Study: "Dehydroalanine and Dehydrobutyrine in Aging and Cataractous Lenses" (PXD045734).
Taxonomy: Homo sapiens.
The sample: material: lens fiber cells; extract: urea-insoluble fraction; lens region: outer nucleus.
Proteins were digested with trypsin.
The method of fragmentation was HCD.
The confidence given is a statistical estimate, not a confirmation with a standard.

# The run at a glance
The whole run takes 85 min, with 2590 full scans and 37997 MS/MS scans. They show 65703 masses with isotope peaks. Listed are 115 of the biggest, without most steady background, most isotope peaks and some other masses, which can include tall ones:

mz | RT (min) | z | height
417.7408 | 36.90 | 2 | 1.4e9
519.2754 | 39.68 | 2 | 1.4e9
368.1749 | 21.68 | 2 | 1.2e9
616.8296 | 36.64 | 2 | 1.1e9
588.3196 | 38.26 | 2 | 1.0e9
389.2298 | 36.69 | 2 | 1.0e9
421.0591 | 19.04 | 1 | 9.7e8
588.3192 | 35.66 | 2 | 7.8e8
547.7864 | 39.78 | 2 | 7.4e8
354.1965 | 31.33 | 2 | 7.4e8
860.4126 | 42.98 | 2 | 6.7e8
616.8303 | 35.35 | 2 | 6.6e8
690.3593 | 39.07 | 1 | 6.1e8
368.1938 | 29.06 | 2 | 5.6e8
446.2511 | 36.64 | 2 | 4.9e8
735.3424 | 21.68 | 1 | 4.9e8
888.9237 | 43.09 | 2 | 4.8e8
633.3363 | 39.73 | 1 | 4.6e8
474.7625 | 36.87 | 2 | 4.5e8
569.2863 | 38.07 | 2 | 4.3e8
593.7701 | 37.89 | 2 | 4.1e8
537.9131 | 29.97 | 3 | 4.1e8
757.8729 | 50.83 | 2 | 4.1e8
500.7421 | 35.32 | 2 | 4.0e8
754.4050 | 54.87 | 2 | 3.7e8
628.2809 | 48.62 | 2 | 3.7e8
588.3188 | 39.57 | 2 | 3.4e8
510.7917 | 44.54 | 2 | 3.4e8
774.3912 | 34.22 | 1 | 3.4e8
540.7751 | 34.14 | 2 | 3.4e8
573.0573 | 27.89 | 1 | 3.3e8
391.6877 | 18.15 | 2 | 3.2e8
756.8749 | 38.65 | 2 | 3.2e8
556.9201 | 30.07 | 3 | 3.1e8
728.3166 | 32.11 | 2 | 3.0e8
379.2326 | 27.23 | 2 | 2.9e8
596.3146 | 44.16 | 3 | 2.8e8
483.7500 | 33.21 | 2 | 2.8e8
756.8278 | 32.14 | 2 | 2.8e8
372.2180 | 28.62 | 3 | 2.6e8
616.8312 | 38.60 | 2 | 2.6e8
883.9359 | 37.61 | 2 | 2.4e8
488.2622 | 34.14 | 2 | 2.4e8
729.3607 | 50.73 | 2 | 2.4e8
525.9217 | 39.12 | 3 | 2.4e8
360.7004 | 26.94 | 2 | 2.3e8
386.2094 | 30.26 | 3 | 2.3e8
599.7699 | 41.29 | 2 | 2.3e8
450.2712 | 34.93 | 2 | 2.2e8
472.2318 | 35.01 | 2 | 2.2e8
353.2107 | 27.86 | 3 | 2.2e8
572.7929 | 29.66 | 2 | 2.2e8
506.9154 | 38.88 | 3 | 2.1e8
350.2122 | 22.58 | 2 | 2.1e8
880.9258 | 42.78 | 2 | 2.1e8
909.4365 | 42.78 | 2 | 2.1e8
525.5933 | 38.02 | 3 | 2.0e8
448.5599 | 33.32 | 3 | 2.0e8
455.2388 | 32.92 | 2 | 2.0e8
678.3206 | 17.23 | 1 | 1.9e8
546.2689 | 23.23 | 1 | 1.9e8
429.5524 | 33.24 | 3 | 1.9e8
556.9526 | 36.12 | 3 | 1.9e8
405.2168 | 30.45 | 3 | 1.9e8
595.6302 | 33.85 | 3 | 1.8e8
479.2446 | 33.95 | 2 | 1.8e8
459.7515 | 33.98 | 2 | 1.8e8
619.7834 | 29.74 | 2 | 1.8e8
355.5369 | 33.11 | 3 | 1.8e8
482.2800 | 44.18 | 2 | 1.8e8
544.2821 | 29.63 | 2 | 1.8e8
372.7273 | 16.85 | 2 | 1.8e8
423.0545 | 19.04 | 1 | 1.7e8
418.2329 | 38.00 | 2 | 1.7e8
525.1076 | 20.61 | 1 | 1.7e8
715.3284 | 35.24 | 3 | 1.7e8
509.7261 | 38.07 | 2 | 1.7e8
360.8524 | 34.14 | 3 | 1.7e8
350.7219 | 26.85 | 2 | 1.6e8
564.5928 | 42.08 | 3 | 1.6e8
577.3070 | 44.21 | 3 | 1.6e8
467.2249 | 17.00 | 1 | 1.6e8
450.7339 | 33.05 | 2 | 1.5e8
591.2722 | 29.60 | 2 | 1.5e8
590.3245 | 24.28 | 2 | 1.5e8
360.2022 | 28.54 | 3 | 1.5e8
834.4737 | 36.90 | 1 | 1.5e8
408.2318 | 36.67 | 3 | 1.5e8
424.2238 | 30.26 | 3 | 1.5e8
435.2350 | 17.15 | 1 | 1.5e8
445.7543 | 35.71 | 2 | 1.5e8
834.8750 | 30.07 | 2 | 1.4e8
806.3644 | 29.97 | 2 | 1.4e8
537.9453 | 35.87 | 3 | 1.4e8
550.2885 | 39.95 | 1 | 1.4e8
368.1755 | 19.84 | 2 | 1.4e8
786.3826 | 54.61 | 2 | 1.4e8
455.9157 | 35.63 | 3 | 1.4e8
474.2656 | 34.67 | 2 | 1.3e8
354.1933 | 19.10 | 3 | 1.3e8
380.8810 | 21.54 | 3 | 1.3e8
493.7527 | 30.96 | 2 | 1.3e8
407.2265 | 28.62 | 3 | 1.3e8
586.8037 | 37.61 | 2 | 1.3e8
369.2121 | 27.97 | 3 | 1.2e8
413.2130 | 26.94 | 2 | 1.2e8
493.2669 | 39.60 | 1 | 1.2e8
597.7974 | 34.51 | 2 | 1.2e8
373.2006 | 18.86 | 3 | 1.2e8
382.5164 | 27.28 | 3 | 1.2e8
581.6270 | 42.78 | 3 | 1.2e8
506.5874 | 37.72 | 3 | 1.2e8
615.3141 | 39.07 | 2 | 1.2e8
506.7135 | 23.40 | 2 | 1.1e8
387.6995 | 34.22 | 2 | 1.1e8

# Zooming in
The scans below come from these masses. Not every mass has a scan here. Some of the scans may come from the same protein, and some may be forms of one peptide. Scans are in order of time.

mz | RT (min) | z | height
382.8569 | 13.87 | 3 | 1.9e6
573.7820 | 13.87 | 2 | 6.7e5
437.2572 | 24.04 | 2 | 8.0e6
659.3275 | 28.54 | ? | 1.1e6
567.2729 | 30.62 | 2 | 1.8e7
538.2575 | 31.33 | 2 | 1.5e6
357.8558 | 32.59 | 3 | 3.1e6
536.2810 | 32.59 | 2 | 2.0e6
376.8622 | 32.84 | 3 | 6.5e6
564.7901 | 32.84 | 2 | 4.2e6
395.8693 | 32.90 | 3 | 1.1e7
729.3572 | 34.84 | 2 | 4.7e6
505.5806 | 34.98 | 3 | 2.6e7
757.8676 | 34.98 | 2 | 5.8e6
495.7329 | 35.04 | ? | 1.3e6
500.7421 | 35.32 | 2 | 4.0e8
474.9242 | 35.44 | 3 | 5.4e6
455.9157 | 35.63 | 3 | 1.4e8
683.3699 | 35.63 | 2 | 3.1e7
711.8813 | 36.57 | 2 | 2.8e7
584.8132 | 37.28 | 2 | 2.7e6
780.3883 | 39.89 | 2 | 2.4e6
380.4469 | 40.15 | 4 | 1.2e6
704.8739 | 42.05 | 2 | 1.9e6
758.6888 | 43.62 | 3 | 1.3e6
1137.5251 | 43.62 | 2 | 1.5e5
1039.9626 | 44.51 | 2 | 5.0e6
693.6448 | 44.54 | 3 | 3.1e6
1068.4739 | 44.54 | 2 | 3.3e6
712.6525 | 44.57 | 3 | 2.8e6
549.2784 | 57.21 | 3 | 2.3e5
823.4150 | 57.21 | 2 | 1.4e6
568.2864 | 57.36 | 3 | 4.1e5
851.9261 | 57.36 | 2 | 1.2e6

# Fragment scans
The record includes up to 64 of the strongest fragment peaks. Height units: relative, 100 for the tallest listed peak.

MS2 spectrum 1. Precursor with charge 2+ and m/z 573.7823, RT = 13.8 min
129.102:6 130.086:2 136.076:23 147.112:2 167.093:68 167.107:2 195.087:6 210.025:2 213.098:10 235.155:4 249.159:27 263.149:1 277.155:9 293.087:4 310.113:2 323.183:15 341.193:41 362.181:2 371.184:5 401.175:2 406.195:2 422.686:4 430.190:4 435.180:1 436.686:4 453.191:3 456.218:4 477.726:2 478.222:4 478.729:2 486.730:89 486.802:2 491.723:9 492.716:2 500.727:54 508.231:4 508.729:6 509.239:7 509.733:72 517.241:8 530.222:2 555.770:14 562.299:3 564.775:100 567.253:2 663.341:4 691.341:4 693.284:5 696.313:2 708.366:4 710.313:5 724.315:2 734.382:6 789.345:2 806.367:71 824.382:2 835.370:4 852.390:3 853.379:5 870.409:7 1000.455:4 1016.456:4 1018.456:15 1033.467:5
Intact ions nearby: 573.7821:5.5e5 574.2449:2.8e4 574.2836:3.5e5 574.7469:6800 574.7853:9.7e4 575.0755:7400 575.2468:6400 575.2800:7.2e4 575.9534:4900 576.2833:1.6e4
Fragment ions:
m/z 129.102: y1-H2O
m/z 130.086: y1-NH3
m/z 136.076: Imm-Y
m/z 147.112: y1
m/z 249.159: a2
m/z 277.155: b2
m/z 310.113: int DH[Carbamidomethyl]
m/z 323.183: y2-H2O
m/z 341.193: y2
m/z 362.181: y5-H2O^2
m/z 371.184: y5^2
m/z 401.175: int RED
m/z 406.195: b3
m/z 456.218: y3
m/z 491.723: b7-H2O^2
m/z 500.727: b7^2
m/z 508.231: y7-H2O^2
m/z 508.729: y7-NH3^2
m/z 517.241: y7^2
m/z 530.222: int ERED
m/z 562.299: b4
m/z 564.775: precursor-H2O^2
m/z 567.253: y4-H2O
m/z 663.341: a5
m/z 691.341: b5
m/z 789.345: b6-NH3
m/z 806.367: b6
m/z 852.390: y6-H2O
m/z 853.379: y6-NH3
m/z 870.409: y6
m/z 1000.455: b7
m/z 1016.456: y7-NH3
m/z 1033.467: y7
Top hit: LYEREDH[Carbamidomethyl]K
Estimated confidence: 90%

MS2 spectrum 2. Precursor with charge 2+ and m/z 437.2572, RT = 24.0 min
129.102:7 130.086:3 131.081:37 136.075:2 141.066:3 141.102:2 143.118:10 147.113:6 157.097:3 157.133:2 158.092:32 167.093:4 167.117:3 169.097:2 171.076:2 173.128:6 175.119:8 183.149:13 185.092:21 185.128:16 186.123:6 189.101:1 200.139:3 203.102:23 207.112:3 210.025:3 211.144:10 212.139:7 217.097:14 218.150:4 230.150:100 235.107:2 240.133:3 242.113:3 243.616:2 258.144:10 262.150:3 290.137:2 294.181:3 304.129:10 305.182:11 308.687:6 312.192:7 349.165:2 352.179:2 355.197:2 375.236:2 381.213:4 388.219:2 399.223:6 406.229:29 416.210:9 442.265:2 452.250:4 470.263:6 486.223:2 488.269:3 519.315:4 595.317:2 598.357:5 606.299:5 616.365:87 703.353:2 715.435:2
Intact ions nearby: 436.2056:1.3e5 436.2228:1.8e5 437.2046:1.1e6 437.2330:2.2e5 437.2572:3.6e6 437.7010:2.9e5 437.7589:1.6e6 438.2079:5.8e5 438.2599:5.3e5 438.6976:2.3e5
Fragment ions: no ion series assigned
Top hit: unassigned

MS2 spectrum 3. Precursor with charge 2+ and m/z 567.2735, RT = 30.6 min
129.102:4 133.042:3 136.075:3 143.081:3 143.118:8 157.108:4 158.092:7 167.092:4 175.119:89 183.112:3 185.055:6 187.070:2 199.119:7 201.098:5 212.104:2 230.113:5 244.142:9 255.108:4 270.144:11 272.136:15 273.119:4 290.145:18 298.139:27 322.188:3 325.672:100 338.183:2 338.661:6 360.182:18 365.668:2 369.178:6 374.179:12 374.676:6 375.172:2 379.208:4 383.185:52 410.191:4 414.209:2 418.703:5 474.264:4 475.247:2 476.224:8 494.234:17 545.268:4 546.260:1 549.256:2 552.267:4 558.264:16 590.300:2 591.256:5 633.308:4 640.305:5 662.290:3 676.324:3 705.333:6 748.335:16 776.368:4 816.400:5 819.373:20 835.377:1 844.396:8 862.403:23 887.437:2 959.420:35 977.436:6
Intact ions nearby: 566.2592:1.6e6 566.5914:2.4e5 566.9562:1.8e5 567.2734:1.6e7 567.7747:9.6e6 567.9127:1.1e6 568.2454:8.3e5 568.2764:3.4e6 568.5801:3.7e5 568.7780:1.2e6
Fragment ions:
m/z 157.108: y1-H2O
m/z 158.092: y1-NH3
m/z 175.119: y1
m/z 244.142: a2
m/z 255.108: b2-NH3
m/z 272.136: b2
m/z 338.661: y5^2
m/z 558.264: precursor-H2O^2
m/z 844.396: y7-H2O
m/z 862.403: y7
m/z 959.420: b8
m/z 977.436: y8
Top hit: RDSVEWEGR
Estimated confidence: 90%

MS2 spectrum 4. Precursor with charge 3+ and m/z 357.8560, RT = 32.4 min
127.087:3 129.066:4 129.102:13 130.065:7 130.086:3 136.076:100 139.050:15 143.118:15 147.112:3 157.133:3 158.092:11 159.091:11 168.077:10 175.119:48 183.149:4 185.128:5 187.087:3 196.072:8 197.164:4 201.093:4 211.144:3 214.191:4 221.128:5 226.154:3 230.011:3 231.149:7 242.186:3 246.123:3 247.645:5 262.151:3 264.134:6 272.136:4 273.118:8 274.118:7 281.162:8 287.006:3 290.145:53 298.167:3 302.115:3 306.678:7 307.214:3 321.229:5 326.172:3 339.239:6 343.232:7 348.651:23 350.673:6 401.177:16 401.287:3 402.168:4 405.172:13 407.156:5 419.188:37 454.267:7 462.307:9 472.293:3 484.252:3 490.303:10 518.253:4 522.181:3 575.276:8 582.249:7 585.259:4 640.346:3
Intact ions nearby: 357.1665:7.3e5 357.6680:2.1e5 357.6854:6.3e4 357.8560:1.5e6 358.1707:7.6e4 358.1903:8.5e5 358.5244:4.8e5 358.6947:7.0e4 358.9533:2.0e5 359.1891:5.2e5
Fragment ions:
m/z 136.076: Imm-Y
m/z 158.092: y1-NH3
m/z 175.119: y1
m/z 201.093: y3-H2O^2
m/z 214.191: a2
m/z 242.186: b2
m/z 272.136: y2-H2O
m/z 273.118: y2-NH3
m/z 290.145: y2
m/z 343.232: b3
m/z 401.177: y3-H2O
m/z 419.188: y3
m/z 462.307: a4
m/z 472.293: b4-H2O
m/z 490.303: b4
m/z 582.249: y4
Top hit: KITFYEDR
Estimated confidence: 99%

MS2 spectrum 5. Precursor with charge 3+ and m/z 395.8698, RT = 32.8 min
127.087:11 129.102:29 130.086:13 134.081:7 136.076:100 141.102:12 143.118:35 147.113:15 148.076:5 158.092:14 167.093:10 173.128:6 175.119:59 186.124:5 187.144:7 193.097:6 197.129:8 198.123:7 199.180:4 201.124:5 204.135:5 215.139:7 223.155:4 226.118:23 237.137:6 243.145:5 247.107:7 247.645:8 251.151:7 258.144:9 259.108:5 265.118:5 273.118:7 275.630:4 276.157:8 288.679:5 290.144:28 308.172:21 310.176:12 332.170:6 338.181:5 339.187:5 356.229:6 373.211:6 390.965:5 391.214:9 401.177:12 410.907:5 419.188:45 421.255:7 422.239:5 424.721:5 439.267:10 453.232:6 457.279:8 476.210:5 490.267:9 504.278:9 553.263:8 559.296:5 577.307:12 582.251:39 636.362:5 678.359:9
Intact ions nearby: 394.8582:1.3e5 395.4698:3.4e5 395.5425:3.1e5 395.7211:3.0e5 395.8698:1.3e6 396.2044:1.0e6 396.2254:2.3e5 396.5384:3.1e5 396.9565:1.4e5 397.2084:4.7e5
Against scan 4, this peptide measures about 114.04 Da heavier. Shared peaks include scan 4's y1, y2, y3 and y4. Shifted by that mass: scan 4's b2 to 356.229 (b3 here), b3 to 457.279 (b4 here).
Fragment ions:
m/z 136.076: Imm-Y
m/z 158.092: y1-NH3
m/z 175.119: y1
m/z 187.144: int IT-CO
m/z 197.129: int IT-H2O
m/z 215.139: int IT
m/z 226.118: b2-NH3
m/z 243.145: b2
m/z 273.118: y2-NH3
m/z 290.144: y2
m/z 356.229: b3
m/z 401.177: y3-H2O
m/z 419.188: y3
m/z 439.267: b4-H2O
m/z 457.279: b4
m/z 582.251: y4
Top hit: [Carbamidomethyl]-GKITFYEDR
Estimated confidence: 60%
Competing matches: GK[Carbamidomethyl]ITFYEDR 10%
The doubt is over which residue is modified.

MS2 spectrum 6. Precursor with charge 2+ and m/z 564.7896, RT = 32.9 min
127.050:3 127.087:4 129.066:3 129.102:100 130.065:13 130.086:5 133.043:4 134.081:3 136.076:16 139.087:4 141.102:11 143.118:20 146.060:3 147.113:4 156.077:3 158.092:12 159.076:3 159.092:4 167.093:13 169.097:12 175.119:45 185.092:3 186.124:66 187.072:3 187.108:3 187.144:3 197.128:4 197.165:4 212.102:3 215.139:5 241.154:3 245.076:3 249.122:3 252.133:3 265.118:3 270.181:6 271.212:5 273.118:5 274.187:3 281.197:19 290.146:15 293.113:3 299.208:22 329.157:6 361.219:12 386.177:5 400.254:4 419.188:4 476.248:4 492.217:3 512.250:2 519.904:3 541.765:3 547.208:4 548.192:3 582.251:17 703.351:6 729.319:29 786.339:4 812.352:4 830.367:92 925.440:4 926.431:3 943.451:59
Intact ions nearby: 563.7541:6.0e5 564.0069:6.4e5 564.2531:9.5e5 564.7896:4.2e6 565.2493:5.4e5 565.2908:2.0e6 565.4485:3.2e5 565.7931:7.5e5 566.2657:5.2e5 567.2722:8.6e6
Relative to scan 4, this peptide measures about 57.02 Da heavier. Shared peaks include scan 4's y1, y2, y3 and y4. Shifted by that mass: scan 4's b2 to 299.208 (b3 here), b3 to 400.254 (b4 here).
Fragment ions:
m/z 136.076: Imm-Y
m/z 158.092: y1-NH3
m/z 169.097: b2-NH3
m/z 175.119: y1
m/z 186.124: b2
m/z 187.144: int IT-CO
m/z 197.128: int IT-H2O
m/z 215.139: int IT
m/z 245.076: int ED
m/z 249.122: int TF
m/z 265.118: int YE-CO
m/z 271.212: a3
m/z 273.118: y2-NH3
m/z 281.197: b3-H2O
m/z 290.146: y2
m/z 293.113: int YE
m/z 299.208: b3
m/z 400.254: b4
m/z 419.188: y3
m/z 582.251: y4
m/z 729.319: y5
m/z 812.352: y6-H2O
m/z 830.367: y6
m/z 925.440: y7-H2O
m/z 926.431: y7-NH3
m/z 943.451: y7
Top hit: GKITFYEDR
Estimated confidence: 99%

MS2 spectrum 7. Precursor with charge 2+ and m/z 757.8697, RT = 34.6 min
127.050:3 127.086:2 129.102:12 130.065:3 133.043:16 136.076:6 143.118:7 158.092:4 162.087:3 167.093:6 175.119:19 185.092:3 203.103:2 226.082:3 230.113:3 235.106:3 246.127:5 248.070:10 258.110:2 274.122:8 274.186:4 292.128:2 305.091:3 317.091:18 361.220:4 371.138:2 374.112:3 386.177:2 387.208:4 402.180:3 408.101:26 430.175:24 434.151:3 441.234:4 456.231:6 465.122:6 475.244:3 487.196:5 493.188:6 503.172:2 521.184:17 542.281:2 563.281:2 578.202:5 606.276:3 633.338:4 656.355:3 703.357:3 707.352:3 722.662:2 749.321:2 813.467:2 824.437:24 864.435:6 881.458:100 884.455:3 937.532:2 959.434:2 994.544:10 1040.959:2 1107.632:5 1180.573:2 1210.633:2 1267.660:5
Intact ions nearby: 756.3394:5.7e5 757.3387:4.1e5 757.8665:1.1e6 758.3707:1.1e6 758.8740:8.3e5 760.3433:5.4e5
Fragment ions:
m/z 133.043: Imm-C(cam)
m/z 158.092: y1-NH3
m/z 175.119: y1
m/z 230.113: int QT
m/z 246.127: int C[Carbamidomethyl]L-CO
m/z 248.070: b2
m/z 274.122: int C[Carbamidomethyl]L
m/z 387.208: int C[Carbamidomethyl]LI
m/z 408.101: b3
m/z 434.151: int C[Carbamidomethyl]C[Carbamidomethyl]L
m/z 441.234: y7^2
m/z 456.231: y3
m/z 493.188: a4
m/z 503.172: b4-H2O
m/z 521.184: b4
m/z 707.352: int PQTVSH[Carbamidomethyl]
m/z 864.435: y7-NH3
m/z 881.458: y7
m/z 994.544: y8
m/z 1107.632: y9
m/z 1267.660: y10
Top hit: SC[Carbamidomethyl]C[Carbamidomethyl]LIPQTVSH[Carbamidomethyl]R
Estimated confidence: 75%

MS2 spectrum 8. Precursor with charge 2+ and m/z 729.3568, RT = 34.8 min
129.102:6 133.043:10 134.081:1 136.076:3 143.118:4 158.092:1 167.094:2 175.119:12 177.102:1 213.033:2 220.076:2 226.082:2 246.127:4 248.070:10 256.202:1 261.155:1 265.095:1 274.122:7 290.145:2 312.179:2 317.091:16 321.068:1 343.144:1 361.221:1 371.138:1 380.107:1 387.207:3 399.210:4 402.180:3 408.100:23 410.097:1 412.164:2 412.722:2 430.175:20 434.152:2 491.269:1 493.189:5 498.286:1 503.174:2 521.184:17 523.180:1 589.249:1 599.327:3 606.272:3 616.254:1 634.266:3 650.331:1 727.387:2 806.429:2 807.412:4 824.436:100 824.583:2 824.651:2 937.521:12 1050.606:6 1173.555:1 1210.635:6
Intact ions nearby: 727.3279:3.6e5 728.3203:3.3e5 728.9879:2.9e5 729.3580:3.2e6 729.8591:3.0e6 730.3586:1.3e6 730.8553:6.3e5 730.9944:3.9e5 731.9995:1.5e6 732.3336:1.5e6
Fragment ions:
m/z 133.043: Imm-C(cam)
m/z 158.092: y1-NH3
m/z 175.119: y1
m/z 220.076: a2
m/z 246.127: int C[Carbamidomethyl]L-CO
m/z 248.070: b2
m/z 274.122: int C[Carbamidomethyl]L
m/z 312.179: y2
m/z 321.068: int C[Carbamidomethyl]C[Carbamidomethyl]
m/z 380.107: a3
m/z 387.207: int C[Carbamidomethyl]LI
m/z 399.210: y3
m/z 408.100: b3
m/z 412.722: y7^2
m/z 434.152: int C[Carbamidomethyl]C[Carbamidomethyl]L
m/z 493.189: a4
m/z 503.174: b4-H2O
m/z 521.184: b4
m/z 599.327: y5
m/z 606.272: a5
m/z 616.254: b5-H2O
m/z 634.266: b5
m/z 727.387: y6
m/z 806.429: y7-H2O
m/z 807.412: y7-NH3
m/z 824.436: y7
m/z 937.521: y8
m/z 1050.606: y9
m/z 1210.635: y10
Top hit: SC[Carbamidomethyl]C[Carbamidomethyl]LIPQTVSHR
Estimated confidence: 99%

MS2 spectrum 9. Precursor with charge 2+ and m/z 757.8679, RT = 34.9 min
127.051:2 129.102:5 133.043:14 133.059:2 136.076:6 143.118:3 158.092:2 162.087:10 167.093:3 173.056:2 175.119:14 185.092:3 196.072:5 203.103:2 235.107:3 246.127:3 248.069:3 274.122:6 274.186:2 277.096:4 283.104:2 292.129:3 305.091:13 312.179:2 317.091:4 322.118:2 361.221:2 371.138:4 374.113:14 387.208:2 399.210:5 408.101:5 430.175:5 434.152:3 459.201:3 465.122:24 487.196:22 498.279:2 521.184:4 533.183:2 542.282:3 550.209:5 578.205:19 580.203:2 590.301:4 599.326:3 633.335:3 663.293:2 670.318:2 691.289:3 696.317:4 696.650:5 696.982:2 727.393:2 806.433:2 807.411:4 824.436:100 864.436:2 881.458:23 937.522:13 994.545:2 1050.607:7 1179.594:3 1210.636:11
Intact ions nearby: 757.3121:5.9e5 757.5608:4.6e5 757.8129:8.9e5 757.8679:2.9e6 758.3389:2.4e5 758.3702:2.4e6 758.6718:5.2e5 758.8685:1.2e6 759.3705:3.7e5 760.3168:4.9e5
Relative to scan 8, this peptide measures about 57.02 Da heavier. Recurring here: scan 8's y1, y2, y3, y5, y7, y8, y9 and y10. Moved by the same mass: scan 8's b2 to 305.091, b3 to 465.122, b4 to 578.205, b5 to 691.289.
Fragment ions:
m/z 133.043: Imm-C(cam)
m/z 158.092: y1-NH3
m/z 175.119: y1
m/z 246.127: int C[Carbamidomethyl]L-CO
m/z 274.122: int C[Carbamidomethyl]L
m/z 277.096: a2
m/z 305.091: b2
m/z 312.179: y2
m/z 387.208: int C[Carbamidomethyl]LI
m/z 399.210: y3
m/z 434.152: int C[Carbamidomethyl]C[Carbamidomethyl]L
m/z 465.122: b3
m/z 498.279: y4
m/z 550.209: a4
m/z 578.205: b4
m/z 599.326: y5
m/z 663.293: a5
m/z 691.289: b5
m/z 806.433: y7-H2O
m/z 807.411: y7-NH3
m/z 824.436: y7
m/z 937.522: y8
m/z 1050.607: y9
m/z 1210.636: y10
Top hit: [Carbamidomethyl]-SC[Carbamidomethyl]C[Carbamidomethyl]LIPQTVSHR
Estimated confidence: 90%

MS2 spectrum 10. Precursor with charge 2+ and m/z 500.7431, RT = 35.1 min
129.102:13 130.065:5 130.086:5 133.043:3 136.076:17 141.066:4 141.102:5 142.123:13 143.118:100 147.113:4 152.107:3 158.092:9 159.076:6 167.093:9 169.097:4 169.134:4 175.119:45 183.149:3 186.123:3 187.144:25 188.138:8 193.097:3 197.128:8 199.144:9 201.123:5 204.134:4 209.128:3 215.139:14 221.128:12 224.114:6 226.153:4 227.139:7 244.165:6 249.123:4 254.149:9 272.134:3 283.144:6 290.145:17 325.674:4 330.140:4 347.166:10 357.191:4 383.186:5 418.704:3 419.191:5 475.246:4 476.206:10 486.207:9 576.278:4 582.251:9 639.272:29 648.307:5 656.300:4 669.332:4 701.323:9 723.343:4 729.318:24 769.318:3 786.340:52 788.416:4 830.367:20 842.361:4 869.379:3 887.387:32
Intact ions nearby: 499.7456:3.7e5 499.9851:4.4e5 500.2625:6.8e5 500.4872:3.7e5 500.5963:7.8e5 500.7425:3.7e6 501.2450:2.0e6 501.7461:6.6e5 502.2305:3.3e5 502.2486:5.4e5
Fragment ions:
m/z 136.076: Imm-Y
m/z 158.092: y1-NH3
m/z 175.119: y1
m/z 187.144: a2
m/z 197.128: b2-H2O
m/z 215.139: b2
m/z 330.140: y2-NH3
m/z 347.166: y2
m/z 476.206: y3
m/z 639.272: y4
m/z 769.318: y5-NH3
m/z 786.340: y5
m/z 869.379: y6-H2O
m/z 887.387: y6
Top hit: ITFYED[Carbamidomethyl]R
Estimated confidence: 50%
Competing matches: ITFYE[Carbamidomethyl]DR 25%
The doubt is over which residue is modified.

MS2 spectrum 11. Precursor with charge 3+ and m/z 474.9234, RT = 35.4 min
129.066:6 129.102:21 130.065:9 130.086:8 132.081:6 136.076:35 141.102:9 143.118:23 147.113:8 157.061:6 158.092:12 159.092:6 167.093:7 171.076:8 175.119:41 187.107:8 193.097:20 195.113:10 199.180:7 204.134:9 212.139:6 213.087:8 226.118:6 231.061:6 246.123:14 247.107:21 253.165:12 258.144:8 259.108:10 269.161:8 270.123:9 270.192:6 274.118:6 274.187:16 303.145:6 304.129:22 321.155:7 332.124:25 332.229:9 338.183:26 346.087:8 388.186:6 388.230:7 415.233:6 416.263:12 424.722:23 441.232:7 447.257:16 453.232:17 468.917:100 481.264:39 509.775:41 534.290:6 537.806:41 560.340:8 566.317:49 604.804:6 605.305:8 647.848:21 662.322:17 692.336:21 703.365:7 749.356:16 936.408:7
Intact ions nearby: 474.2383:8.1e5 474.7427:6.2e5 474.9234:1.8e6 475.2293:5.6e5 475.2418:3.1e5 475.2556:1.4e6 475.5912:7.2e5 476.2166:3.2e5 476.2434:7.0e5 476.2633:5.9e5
Fragment ions:
m/z 136.076: Imm-Y
m/z 158.092: y1-NH3
m/z 175.119: y1
m/z 274.118: b2-H2O
m/z 321.155: y2-NH3
m/z 338.183: y2
m/z 388.186: b3-NH3
m/z 453.232: y6^2
m/z 468.917: precursor-H2O^3
m/z 509.775: y7^2
m/z 534.290: b8-H2O^2
m/z 566.317: y8^2
m/z 647.848: y9^2
m/z 749.356: y5
Top hit: QYLLRPQE[Carbamidomethyl]YR
Estimated confidence: 65%

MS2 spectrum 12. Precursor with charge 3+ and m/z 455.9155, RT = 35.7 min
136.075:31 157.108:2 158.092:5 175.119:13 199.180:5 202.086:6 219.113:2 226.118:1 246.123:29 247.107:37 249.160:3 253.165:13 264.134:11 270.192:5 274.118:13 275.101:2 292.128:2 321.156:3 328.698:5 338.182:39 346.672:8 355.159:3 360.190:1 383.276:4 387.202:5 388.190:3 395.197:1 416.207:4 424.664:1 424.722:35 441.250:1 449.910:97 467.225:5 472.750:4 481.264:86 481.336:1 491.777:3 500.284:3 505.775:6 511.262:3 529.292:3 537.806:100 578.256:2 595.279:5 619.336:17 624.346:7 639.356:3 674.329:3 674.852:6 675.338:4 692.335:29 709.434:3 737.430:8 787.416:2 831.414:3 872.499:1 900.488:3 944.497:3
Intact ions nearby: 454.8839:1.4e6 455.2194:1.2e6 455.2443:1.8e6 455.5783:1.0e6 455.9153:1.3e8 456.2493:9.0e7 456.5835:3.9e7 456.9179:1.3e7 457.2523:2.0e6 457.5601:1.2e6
Fragment ions:
m/z 136.075: Imm-Y
m/z 157.108: y1-H2O
m/z 158.092: y1-NH3
m/z 175.119: y1
m/z 226.118: int PQ
m/z 264.134: a2
m/z 270.192: int LR
m/z 274.118: b2-H2O
m/z 275.101: b2-NH3
m/z 292.128: b2
m/z 321.156: y2-NH3
m/z 328.698: b5-H2O^2
m/z 338.182: y2
m/z 346.672: y5^2
m/z 355.159: int PQE
m/z 383.276: int LLR
m/z 387.202: b3-H2O
m/z 388.190: b3-NH3
m/z 416.207: y6-NH3^2
m/z 424.722: y6^2
m/z 441.250: b7-H2O^2
m/z 449.910: precursor-H2O^3
m/z 467.225: y3
m/z 472.750: y7-NH3^2
m/z 481.264: y7^2
m/z 500.284: b4-H2O
m/z 505.775: b8-H2O^2
m/z 511.262: int RPQE
m/z 529.292: y8-NH3^2
m/z 537.806: y8^2
m/z 578.256: y4-NH3
m/z 595.279: y4
m/z 619.336: y9^2
m/z 674.329: y5-H2O
m/z 692.335: y5
m/z 831.414: y6-NH3
m/z 944.497: y7-NH3
Top hit: QYLLRPQEYR
Estimated confidence: 99%

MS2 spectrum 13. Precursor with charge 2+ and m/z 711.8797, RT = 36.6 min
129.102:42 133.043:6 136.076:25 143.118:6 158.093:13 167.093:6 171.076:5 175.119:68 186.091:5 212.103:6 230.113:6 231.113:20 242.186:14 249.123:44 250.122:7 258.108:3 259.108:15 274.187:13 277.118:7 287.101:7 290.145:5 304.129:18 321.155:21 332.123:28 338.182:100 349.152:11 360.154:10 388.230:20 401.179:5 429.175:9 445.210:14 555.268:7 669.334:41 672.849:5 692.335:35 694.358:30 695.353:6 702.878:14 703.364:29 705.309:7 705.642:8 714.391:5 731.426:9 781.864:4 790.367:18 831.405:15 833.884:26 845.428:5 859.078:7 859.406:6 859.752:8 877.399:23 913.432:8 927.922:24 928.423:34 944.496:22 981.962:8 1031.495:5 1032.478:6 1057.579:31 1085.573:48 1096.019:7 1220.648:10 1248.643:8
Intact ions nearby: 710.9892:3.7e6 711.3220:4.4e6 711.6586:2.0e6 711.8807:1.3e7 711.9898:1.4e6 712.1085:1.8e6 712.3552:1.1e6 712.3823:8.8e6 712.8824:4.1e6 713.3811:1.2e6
Fragment ions:
m/z 136.076: Imm-Y
m/z 158.093: a1
m/z 175.119: y1
m/z 230.113: int QE-CO
m/z 258.108: int QE
m/z 321.155: a2
m/z 332.123: b2-NH3
m/z 338.182: y2
m/z 349.152: b2
m/z 445.210: b3-NH3
m/z 692.335: y5
m/z 702.878: precursor-H2O^2
m/z 703.364: precursor-NH3^2
m/z 714.391: b5-NH3
m/z 731.426: b5
m/z 831.405: y6-NH3
m/z 944.496: y7-NH3
m/z 1057.579: y8-NH3
m/z 1085.573: b8
m/z 1220.648: y9-NH3
m/z 1248.643: b9
Top hit: [Carbamidomethyl]-QYLLRPQEYR
Estimated confidence: 35%

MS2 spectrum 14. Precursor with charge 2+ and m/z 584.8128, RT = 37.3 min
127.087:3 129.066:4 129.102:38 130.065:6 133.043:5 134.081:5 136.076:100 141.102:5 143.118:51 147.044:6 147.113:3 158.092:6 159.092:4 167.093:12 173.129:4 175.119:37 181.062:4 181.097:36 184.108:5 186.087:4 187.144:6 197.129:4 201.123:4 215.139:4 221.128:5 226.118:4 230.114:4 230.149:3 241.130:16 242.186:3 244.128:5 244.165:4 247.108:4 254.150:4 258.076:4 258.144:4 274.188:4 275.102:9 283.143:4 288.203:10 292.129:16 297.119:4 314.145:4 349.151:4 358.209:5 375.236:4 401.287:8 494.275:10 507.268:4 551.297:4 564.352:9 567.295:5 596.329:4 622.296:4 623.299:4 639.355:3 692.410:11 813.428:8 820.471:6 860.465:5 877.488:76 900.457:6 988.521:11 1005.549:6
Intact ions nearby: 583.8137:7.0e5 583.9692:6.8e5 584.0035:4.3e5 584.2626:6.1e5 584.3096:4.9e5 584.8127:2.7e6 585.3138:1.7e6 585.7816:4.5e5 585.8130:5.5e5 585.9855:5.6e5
Fragment ions:
m/z 136.076: Imm-Y
m/z 158.092: y1-NH3
m/z 175.119: y1
m/z 186.087: int QG
m/z 275.102: b2-NH3
m/z 288.203: y2
m/z 292.129: b2
m/z 314.145: int QGQ
m/z 349.151: b3
m/z 401.287: y3
m/z 564.352: y4
m/z 692.410: y5
m/z 820.471: y6
m/z 860.465: y7-NH3
m/z 877.488: y7
m/z 988.521: y8-NH3
m/z 1005.549: y8
Top hit: YQGQQYLLR
Estimated confidence: 99%

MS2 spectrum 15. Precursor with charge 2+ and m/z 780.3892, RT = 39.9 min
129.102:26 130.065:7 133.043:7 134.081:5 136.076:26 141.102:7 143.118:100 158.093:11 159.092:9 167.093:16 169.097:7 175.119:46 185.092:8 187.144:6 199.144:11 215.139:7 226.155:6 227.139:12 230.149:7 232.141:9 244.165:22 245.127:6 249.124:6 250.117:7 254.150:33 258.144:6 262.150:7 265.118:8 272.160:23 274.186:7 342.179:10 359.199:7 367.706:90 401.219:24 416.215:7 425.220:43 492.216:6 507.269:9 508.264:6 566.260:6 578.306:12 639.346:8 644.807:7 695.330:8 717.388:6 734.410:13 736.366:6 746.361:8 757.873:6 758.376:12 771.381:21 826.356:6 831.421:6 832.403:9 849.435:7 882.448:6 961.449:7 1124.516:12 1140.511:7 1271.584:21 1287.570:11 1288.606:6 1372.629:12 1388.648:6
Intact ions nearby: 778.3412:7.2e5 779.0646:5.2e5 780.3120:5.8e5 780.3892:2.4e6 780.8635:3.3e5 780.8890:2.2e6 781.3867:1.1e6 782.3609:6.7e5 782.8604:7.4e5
Fragment ions:
m/z 136.076: Imm-Y
m/z 143.118: a1
m/z 158.093: y1-NH3
m/z 175.119: y1
m/z 232.141: y2
m/z 244.165: a2
m/z 249.124: int TF
m/z 254.150: b2-H2O
m/z 272.160: b2
m/z 367.706: y6^2
m/z 401.219: b3-H2O
m/z 416.215: y7-H2O^2
m/z 425.220: y7^2
m/z 507.269: y4
m/z 578.306: y5
m/z 644.807: y10^2
m/z 695.330: y11^2
m/z 734.410: y6
m/z 771.381: precursor-H2O^2
m/z 826.356: b6
m/z 831.421: y7-H2O
m/z 832.403: y7-NH3
m/z 849.435: y7
m/z 961.449: y8-NH3
m/z 1124.516: y9-NH3
m/z 1271.584: y10-NH3
m/z 1288.606: y10
m/z 1372.629: y11-NH3
Top hit: [Carbamidomethyl]-ITFYEDRAFQGR
Estimated confidence: 90%

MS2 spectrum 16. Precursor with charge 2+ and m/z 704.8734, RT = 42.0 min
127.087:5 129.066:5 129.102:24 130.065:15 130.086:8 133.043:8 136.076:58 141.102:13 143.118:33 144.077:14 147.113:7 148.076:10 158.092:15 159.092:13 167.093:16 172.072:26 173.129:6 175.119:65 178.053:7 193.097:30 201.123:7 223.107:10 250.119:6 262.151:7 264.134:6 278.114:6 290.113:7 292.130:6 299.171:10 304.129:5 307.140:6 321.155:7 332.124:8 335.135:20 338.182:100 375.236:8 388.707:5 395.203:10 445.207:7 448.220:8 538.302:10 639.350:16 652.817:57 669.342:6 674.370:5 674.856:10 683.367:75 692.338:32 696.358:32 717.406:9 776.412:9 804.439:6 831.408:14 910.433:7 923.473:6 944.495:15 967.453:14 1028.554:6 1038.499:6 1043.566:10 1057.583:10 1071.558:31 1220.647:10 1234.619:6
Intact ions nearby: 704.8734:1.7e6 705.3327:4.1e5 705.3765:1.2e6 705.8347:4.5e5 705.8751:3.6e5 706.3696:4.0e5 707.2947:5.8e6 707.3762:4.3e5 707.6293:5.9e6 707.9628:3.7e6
Relative to scan 12, this peptide measures about 43.01 Da heavier. Shared peaks include scan 12's y1, y2 and y5. Moved by the same mass: that scan's b2 to 335.135.
Fragment ions:
m/z 136.076: Imm-Y
m/z 144.077: a1
m/z 158.092: y1-NH3
m/z 172.072: b1
m/z 175.119: y1
m/z 307.140: a2
m/z 321.155: y2-NH3
m/z 335.135: b2
m/z 338.182: y2
m/z 448.220: b3
m/z 692.338: y5
m/z 696.358: precursor-NH3^2
m/z 717.406: b5
m/z 831.408: y6-NH3
m/z 944.495: y7-NH3
m/z 1043.566: a8
m/z 1057.583: y8-NH3
m/z 1071.558: b8
m/z 1220.647: y9-NH3
m/z 1234.619: b9
Top hit: [Carbamyl]-QYLLRPQEYR
Estimated confidence: 90%

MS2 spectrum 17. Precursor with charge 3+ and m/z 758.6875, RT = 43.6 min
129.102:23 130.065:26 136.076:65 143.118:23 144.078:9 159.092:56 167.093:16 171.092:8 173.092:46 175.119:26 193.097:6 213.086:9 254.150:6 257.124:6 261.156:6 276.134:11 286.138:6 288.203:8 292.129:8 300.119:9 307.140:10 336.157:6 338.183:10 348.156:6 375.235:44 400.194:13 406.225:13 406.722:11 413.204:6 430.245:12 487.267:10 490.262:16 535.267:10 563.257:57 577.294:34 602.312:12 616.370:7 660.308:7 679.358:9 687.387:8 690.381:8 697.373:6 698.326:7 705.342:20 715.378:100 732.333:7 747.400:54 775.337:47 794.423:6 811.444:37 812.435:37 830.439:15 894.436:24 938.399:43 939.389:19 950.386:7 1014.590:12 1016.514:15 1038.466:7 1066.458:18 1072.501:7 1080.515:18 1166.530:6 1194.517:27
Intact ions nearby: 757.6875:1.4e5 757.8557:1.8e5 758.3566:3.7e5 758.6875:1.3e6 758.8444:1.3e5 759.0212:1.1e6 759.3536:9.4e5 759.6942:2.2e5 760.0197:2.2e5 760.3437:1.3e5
Fragment ions:
m/z 136.076: Imm-Y
m/z 159.092: Imm-W
m/z 175.119: y1
m/z 213.086: int PD
m/z 257.124: int QQ
m/z 288.203: y2
m/z 292.129: int YQ
m/z 375.235: y3
m/z 400.194: b3
m/z 490.262: y4
m/z 563.257: b4
m/z 577.294: y5
m/z 660.308: b5
m/z 690.381: y6
m/z 747.400: y7
m/z 775.337: b6
m/z 830.439: y8-CH4SO
m/z 894.436: y8
m/z 938.399: b7
m/z 1016.514: y9-CH4SO
m/z 1038.466: a8
m/z 1066.458: b8
m/z 1080.515: y9
m/z 1166.530: a9
m/z 1194.517: b9
Top hit: [Carbamidomethyl]-RGEYPDYQQWM[Oxidation]GLSDSIR
Estimated confidence: 60%
Competing matches: RGE[Carbamidomethyl]YPDYQQWM[Oxidation]GLSDSIR 10%
The doubt is over which residue is modified.

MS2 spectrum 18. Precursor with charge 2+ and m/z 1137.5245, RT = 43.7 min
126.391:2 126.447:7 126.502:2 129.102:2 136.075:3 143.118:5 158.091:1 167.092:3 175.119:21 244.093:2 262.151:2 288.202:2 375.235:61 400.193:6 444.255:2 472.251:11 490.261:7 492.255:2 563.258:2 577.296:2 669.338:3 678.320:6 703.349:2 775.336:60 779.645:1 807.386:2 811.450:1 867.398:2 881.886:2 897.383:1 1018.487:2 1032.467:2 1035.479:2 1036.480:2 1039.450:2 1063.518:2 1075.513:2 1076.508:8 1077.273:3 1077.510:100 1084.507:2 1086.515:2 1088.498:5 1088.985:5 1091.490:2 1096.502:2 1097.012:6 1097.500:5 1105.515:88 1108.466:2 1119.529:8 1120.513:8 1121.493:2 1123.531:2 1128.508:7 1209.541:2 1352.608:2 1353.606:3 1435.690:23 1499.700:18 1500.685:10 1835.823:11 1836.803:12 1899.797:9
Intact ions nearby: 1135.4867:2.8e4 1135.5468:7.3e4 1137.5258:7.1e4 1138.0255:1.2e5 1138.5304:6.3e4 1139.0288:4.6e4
Fragment ions:
m/z 136.075: Imm-Y
m/z 158.091: y1-NH3
m/z 175.119: y1
m/z 288.202: y2
m/z 375.235: y3
m/z 400.193: b3
m/z 472.251: y4-H2O
m/z 490.261: y4
m/z 563.258: b4
m/z 577.296: y5
m/z 775.336: b6
m/z 1105.515: precursor-CH4SO^2
m/z 1128.508: precursor-H2O^2
m/z 1435.690: y12-CH4SO
m/z 1499.700: y12
m/z 1899.797: b15
Top hit: [Carbamidomethyl]-RGEYPDYQQWM[Oxidation]GLSDSIR
Estimated confidence: 35%

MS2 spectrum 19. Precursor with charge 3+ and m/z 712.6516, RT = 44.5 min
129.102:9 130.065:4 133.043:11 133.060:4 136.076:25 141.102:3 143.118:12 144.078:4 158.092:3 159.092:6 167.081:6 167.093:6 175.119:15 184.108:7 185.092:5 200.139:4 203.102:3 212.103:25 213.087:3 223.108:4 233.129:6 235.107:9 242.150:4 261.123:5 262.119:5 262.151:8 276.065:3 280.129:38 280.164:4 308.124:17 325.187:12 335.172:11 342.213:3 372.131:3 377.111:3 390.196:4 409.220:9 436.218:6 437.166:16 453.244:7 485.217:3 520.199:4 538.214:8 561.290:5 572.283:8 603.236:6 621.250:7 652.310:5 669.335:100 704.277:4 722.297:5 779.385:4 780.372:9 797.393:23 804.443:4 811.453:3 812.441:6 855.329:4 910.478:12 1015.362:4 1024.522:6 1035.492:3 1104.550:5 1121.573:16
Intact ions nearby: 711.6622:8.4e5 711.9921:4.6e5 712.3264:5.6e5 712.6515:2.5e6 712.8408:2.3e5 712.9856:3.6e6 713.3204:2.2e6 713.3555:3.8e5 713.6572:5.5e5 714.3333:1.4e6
Fragment ions:
m/z 133.043: Imm-C(cam)
m/z 136.076: Imm-Y
m/z 158.092: y1-NH3
m/z 175.119: y1
m/z 184.108: int PN-CO
m/z 185.092: int TT-H2O
m/z 203.102: int TT
m/z 212.103: int PN
m/z 233.129: int PY-CO
m/z 235.107: int FS
m/z 242.150: int LQ
m/z 261.123: int PY
m/z 262.151: y2
m/z 276.065: int DC[Carbamidomethyl]
m/z 280.129: a2
m/z 308.124: b2
m/z 325.187: int PNL
m/z 335.172: y5^2
m/z 372.131: int C[Carbamidomethyl]PN
m/z 377.111: int TDC[Carbamidomethyl]
m/z 390.196: y6-H2O^2
m/z 409.220: y3
m/z 437.166: b3
m/z 453.244: int PNLQ
m/z 485.217: int C[Carbamidomethyl]PNL
m/z 520.199: b4-H2O
m/z 538.214: b4
m/z 561.290: y9^2
m/z 572.283: y4
m/z 621.250: b5-H2O
m/z 652.310: y5-NH3
m/z 669.335: y5
m/z 722.297: b6-H2O
m/z 779.385: y6-H2O
m/z 780.372: y6-NH3
m/z 797.393: y6
m/z 855.329: b7
m/z 910.478: y7
m/z 1015.362: b8
m/z 1024.522: y8
m/z 1104.550: y9-NH3
m/z 1121.573: y9
Top hit: [Carbamidomethyl]-SYETTTDC[Carbamidomethyl]PNLQPYFSR
Estimated confidence: 70%

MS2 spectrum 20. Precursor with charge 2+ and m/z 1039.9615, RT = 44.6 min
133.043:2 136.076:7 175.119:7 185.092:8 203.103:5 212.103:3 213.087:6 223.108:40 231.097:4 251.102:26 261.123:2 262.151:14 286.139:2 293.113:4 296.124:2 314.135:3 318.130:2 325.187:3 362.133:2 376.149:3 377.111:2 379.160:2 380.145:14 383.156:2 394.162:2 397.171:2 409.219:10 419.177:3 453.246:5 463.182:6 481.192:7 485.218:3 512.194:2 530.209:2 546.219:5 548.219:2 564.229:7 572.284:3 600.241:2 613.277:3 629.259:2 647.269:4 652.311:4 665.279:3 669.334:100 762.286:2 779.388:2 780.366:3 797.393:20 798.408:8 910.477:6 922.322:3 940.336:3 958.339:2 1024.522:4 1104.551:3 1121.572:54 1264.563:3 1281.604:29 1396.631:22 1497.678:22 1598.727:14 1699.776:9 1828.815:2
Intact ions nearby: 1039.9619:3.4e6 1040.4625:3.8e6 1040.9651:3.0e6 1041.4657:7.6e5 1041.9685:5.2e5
Fragment ions:
m/z 133.043: Imm-C(cam)
m/z 136.076: Imm-Y
m/z 175.119: y1
m/z 185.092: int TT-H2O
m/z 203.103: int TT
m/z 212.103: int PN
m/z 213.087: int ET-H2O
m/z 223.108: a2
m/z 231.097: int ET
m/z 251.102: b2
m/z 261.123: int PY
m/z 262.151: y2
m/z 293.113: int YE
m/z 318.130: int TTD
m/z 325.187: int PNL
m/z 362.133: b3-H2O
m/z 376.149: int YET-H2O
m/z 377.111: int TDC[Carbamidomethyl]
m/z 380.145: b3
m/z 394.162: int YET
m/z 409.219: y3
m/z 419.177: int TTTD
m/z 453.246: int PNLQ
m/z 463.182: b4-H2O
m/z 481.192: b4
m/z 485.218: int C[Carbamidomethyl]PNL
m/z 564.229: b5-H2O
m/z 572.284: y4
m/z 652.311: y5-NH3
m/z 665.279: b6-H2O
m/z 669.334: y5
m/z 779.388: y6-H2O
m/z 780.366: y6-NH3
m/z 797.393: y6
m/z 910.477: y7
m/z 940.336: b8-H2O
m/z 958.339: b8
m/z 1024.522: y8
m/z 1104.551: y9-NH3
m/z 1121.572: y9
m/z 1281.604: y10
m/z 1396.631: y11
m/z 1497.678: y12
m/z 1598.727: y13
m/z 1699.776: y14
m/z 1828.815: y15
Top hit: SYETTTDC[Carbamidomethyl]PNLQPYFSR
Estimated confidence: 99%

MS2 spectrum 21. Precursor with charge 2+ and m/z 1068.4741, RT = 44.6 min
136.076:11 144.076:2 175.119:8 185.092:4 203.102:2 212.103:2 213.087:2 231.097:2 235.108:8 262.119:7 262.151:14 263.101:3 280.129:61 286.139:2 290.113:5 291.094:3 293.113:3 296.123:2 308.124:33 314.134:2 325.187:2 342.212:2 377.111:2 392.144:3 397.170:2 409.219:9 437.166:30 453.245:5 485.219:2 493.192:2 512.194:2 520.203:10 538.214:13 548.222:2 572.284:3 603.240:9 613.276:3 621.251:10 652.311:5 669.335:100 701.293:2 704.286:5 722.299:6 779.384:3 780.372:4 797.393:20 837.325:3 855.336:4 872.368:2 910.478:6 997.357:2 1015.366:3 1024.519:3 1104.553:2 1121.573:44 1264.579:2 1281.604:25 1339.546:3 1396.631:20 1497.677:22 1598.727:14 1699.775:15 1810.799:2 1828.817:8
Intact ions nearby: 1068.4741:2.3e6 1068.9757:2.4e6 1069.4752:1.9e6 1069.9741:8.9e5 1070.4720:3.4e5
Relative to scan 20, this peptide measures about 57.03 Da heavier. Shared peaks include that scan's y8, y9, y10, y11, y12, y13, y14 and y15. Shifted by that mass: that scan's b2 to 308.124, b3 to 437.166, b4 to 538.214, b8 to 1015.366.
Fragment ions:
m/z 136.076: Imm-Y
m/z 175.119: y1
m/z 185.092: int TT-H2O
m/z 203.102: int TT
m/z 212.103: int PN
m/z 213.087: int ET-H2O
m/z 231.097: int ET
m/z 235.108: int FS
m/z 262.151: y2
m/z 280.129: a2
m/z 290.113: b2-H2O
m/z 293.113: int YE
m/z 308.124: b2
m/z 325.187: int PNL
m/z 377.111: int TDC[Carbamidomethyl]
m/z 409.219: y3
m/z 437.166: b3
m/z 453.245: int PNLQ
m/z 485.219: int C[Carbamidomethyl]PNL
m/z 520.203: b4-H2O
m/z 538.214: b4
m/z 572.284: y4
m/z 621.251: b5-H2O
m/z 652.311: y5-NH3
m/z 669.335: y5
m/z 722.299: b6-H2O
m/z 779.384: y6-H2O
m/z 780.372: y6-NH3
m/z 797.393: y6
m/z 837.325: b7-H2O
m/z 855.336: b7
m/z 910.478: y7
m/z 997.357: b8-H2O
m/z 1015.366: b8
m/z 1024.519: y8
m/z 1104.553: y9-NH3
m/z 1121.573: y9
m/z 1264.579: y10-NH3
m/z 1281.604: y10
m/z 1339.546: b11
m/z 1396.631: y11
m/z 1497.677: y12
m/z 1598.727: y13
m/z 1699.775: y14
m/z 1810.799: y15-H2O
m/z 1828.817: y15
Top hit: [Carbamidomethyl]-SYETTTDC[Carbamidomethyl]PNLQPYFSR
Estimated confidence: 70%

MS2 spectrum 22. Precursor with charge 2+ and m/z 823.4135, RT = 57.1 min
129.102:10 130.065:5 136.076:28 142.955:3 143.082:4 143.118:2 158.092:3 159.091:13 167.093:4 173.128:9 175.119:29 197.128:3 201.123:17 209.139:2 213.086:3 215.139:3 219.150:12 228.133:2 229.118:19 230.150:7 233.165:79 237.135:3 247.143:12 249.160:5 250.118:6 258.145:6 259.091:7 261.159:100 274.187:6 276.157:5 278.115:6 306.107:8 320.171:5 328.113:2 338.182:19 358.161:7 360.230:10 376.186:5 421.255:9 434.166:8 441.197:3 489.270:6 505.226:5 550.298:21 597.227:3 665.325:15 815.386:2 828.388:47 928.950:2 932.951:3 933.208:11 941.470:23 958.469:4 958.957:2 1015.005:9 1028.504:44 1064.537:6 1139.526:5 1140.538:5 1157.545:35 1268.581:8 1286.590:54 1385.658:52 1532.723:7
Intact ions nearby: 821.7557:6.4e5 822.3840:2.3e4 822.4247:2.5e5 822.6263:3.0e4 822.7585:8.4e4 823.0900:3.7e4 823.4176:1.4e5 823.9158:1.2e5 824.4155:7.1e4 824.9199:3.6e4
Fragment ions:
m/z 136.076: Imm-Y
m/z 158.092: y1-NH3
m/z 173.128: int SI-CO
m/z 175.119: y1
m/z 201.123: int SI
m/z 219.150: int FV-CO
m/z 229.118: int VE
m/z 233.165: a2
m/z 247.143: int FV
m/z 259.091: int EE
m/z 261.159: b2
m/z 274.187: y2
m/z 358.161: int VEE
m/z 360.230: b3
m/z 376.186: int FVE
m/z 421.255: y3
m/z 489.270: b4
m/z 505.226: int FVEE
m/z 550.298: y4
m/z 665.325: y5
m/z 828.388: y6
m/z 941.470: y7
m/z 1028.504: y8
m/z 1139.526: y9-H2O
m/z 1140.538: y9-H2O M+1
m/z 1157.545: y9
m/z 1268.581: y10-H2O
m/z 1286.590: y10
m/z 1385.658: y11
m/z 1532.723: y12
Top hit: IFVEESIYDEFVR
Estimated confidence: 99%

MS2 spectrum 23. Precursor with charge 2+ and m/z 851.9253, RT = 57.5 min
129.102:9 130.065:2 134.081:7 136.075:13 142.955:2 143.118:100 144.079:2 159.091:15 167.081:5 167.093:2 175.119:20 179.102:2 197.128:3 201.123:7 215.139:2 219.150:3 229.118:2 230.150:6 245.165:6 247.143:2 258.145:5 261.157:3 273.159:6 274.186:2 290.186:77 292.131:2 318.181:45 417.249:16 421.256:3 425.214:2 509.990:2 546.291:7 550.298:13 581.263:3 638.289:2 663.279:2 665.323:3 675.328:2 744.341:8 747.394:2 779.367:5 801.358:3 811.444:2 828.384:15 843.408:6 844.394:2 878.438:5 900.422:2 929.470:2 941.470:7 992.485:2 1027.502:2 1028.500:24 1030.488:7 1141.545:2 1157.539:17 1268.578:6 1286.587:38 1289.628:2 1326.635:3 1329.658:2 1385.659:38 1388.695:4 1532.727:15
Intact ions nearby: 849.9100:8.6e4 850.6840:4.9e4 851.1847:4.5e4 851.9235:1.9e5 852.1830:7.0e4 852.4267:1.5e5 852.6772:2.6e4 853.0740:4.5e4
Compared with scan 22, this peptide measures about 57.02 Da heavier. The peaks in common include scan 22's y5, y6, y7, y8, y9, y10, y11 and y12. Shifted by that mass: that scan's b2 to 318.181, b3 to 417.249, b4 to 546.291.
Fragment ions:
m/z 136.075: Imm-Y
m/z 143.118: a1
m/z 175.119: y1
m/z 201.123: int SI
m/z 219.150: int FV-CO
m/z 229.118: int VE
m/z 247.143: int FV
m/z 274.186: y2
m/z 290.186: a2
m/z 318.181: b2
m/z 417.249: b3
m/z 421.256: y3
m/z 546.291: b4
m/z 550.298: y4
m/z 665.323: y5
m/z 675.328: b5
m/z 828.384: y6
m/z 843.408: precursor-NH3^2
m/z 941.470: y7
m/z 1028.500: y8
m/z 1157.539: y9
m/z 1268.578: y10-H2O
m/z 1286.587: y10
m/z 1385.659: y11
m/z 1532.727: y12
Top hit: [Carbamidomethyl]-IFVEESIYDEFVR
Estimated confidence: 85%

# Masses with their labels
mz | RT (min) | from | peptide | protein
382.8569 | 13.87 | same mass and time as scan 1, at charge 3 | LYEREDH[Carbamidomethyl]K | CRYGC
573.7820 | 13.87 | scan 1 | LYEREDH[Carbamidomethyl]K | CRYGC
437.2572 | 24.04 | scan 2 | no label | -
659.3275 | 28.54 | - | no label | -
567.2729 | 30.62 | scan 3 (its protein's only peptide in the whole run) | RDSVEWEGR | ELP5 (or a close relative) (rests on one peptide)
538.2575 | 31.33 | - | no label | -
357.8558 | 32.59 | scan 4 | KITFYEDR | CRYGC (or a close relative)
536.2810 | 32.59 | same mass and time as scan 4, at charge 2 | KITFYEDR | CRYGC (or a close relative)
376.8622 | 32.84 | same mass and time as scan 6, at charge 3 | GKITFYEDR | CRYGC (or a close relative)
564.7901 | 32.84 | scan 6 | GKITFYEDR | CRYGC (or a close relative)
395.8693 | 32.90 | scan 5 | [Carbamidomethyl]-GKITFYEDR (uncertain) | CRYGC (or a close relative), if the peptide is right
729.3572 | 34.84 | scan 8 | SC[Carbamidomethyl]C[Carbamidomethyl]LIPQTVSHR | CRYGC
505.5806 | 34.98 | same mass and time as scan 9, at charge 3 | [Carbamidomethyl]-SC[Carbamidomethyl]C[Carbamidomethyl]LIPQTVSHR | CRYGC
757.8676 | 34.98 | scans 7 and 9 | [Carbamidomethyl]-SC[Carbamidomethyl]C[Carbamidomethyl]LIPQTVSHR | CRYGC
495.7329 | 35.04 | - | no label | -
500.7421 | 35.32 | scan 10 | ITFYED[Carbamidomethyl]R (only a guess) | CRYGC (or a close relative), if the peptide is right
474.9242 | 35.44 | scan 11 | QYLLRPQE[Carbamidomethyl]YR (uncertain) | CRYGC, if the peptide is right
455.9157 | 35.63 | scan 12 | QYLLRPQEYR | CRYGC
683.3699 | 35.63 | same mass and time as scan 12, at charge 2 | QYLLRPQEYR | CRYGC
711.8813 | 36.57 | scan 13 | [Carbamidomethyl]-QYLLRPQEYR (only a guess) | CRYGC, if the peptide is right
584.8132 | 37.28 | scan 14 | YQGQQYLLR | CRYGC
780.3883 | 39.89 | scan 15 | [Carbamidomethyl]-ITFYEDRAFQGR | CRYGC (or a close relative)
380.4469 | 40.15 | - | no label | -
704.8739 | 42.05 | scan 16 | [Carbamyl]-QYLLRPQEYR | CRYGC
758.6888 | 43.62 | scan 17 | [Carbamidomethyl]-RGEYPDYQQWM[Oxidation]GLSDSIR (uncertain) | CRYGC (or a close relative), if the peptide is right
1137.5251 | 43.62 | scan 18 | [Carbamidomethyl]-RGEYPDYQQWM[Oxidation]GLSDSIR (only a guess) | CRYGC (or a close relative), if the peptide is right
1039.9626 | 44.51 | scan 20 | SYETTTDC[Carbamidomethyl]PNLQPYFSR | CRYGC
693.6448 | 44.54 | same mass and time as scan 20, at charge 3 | SYETTTDC[Carbamidomethyl]PNLQPYFSR | CRYGC
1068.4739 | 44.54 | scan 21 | [Carbamidomethyl]-SYETTTDC[Carbamidomethyl]PNLQPYFSR (uncertain) | CRYGC, if the peptide is right
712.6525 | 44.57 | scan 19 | [Carbamidomethyl]-SYETTTDC[Carbamidomethyl]PNLQPYFSR (uncertain) | CRYGC, if the peptide is right
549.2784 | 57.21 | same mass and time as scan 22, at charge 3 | IFVEESIYDEFVR | ALDH1A1
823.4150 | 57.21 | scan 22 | IFVEESIYDEFVR | ALDH1A1
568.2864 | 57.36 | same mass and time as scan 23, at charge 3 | [Carbamidomethyl]-IFVEESIYDEFVR | ALDH1A1
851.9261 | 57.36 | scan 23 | [Carbamidomethyl]-IFVEESIYDEFVR | ALDH1A1

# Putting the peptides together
- Scans 1, 4, 6, 8, 9, 12, 14, 15, 16 and 20: 8 peptides of Gamma-crystallin C (CRYGC, P07315). These scans cover residues 2-32, 51-59, 78-89, 92-99 and 143-152 of its 174 residues. 3 of the peptides could also come from a close relative. Scans 5, 7, 10, 11, 13, 17, 18, 19 and 21 may belong here too.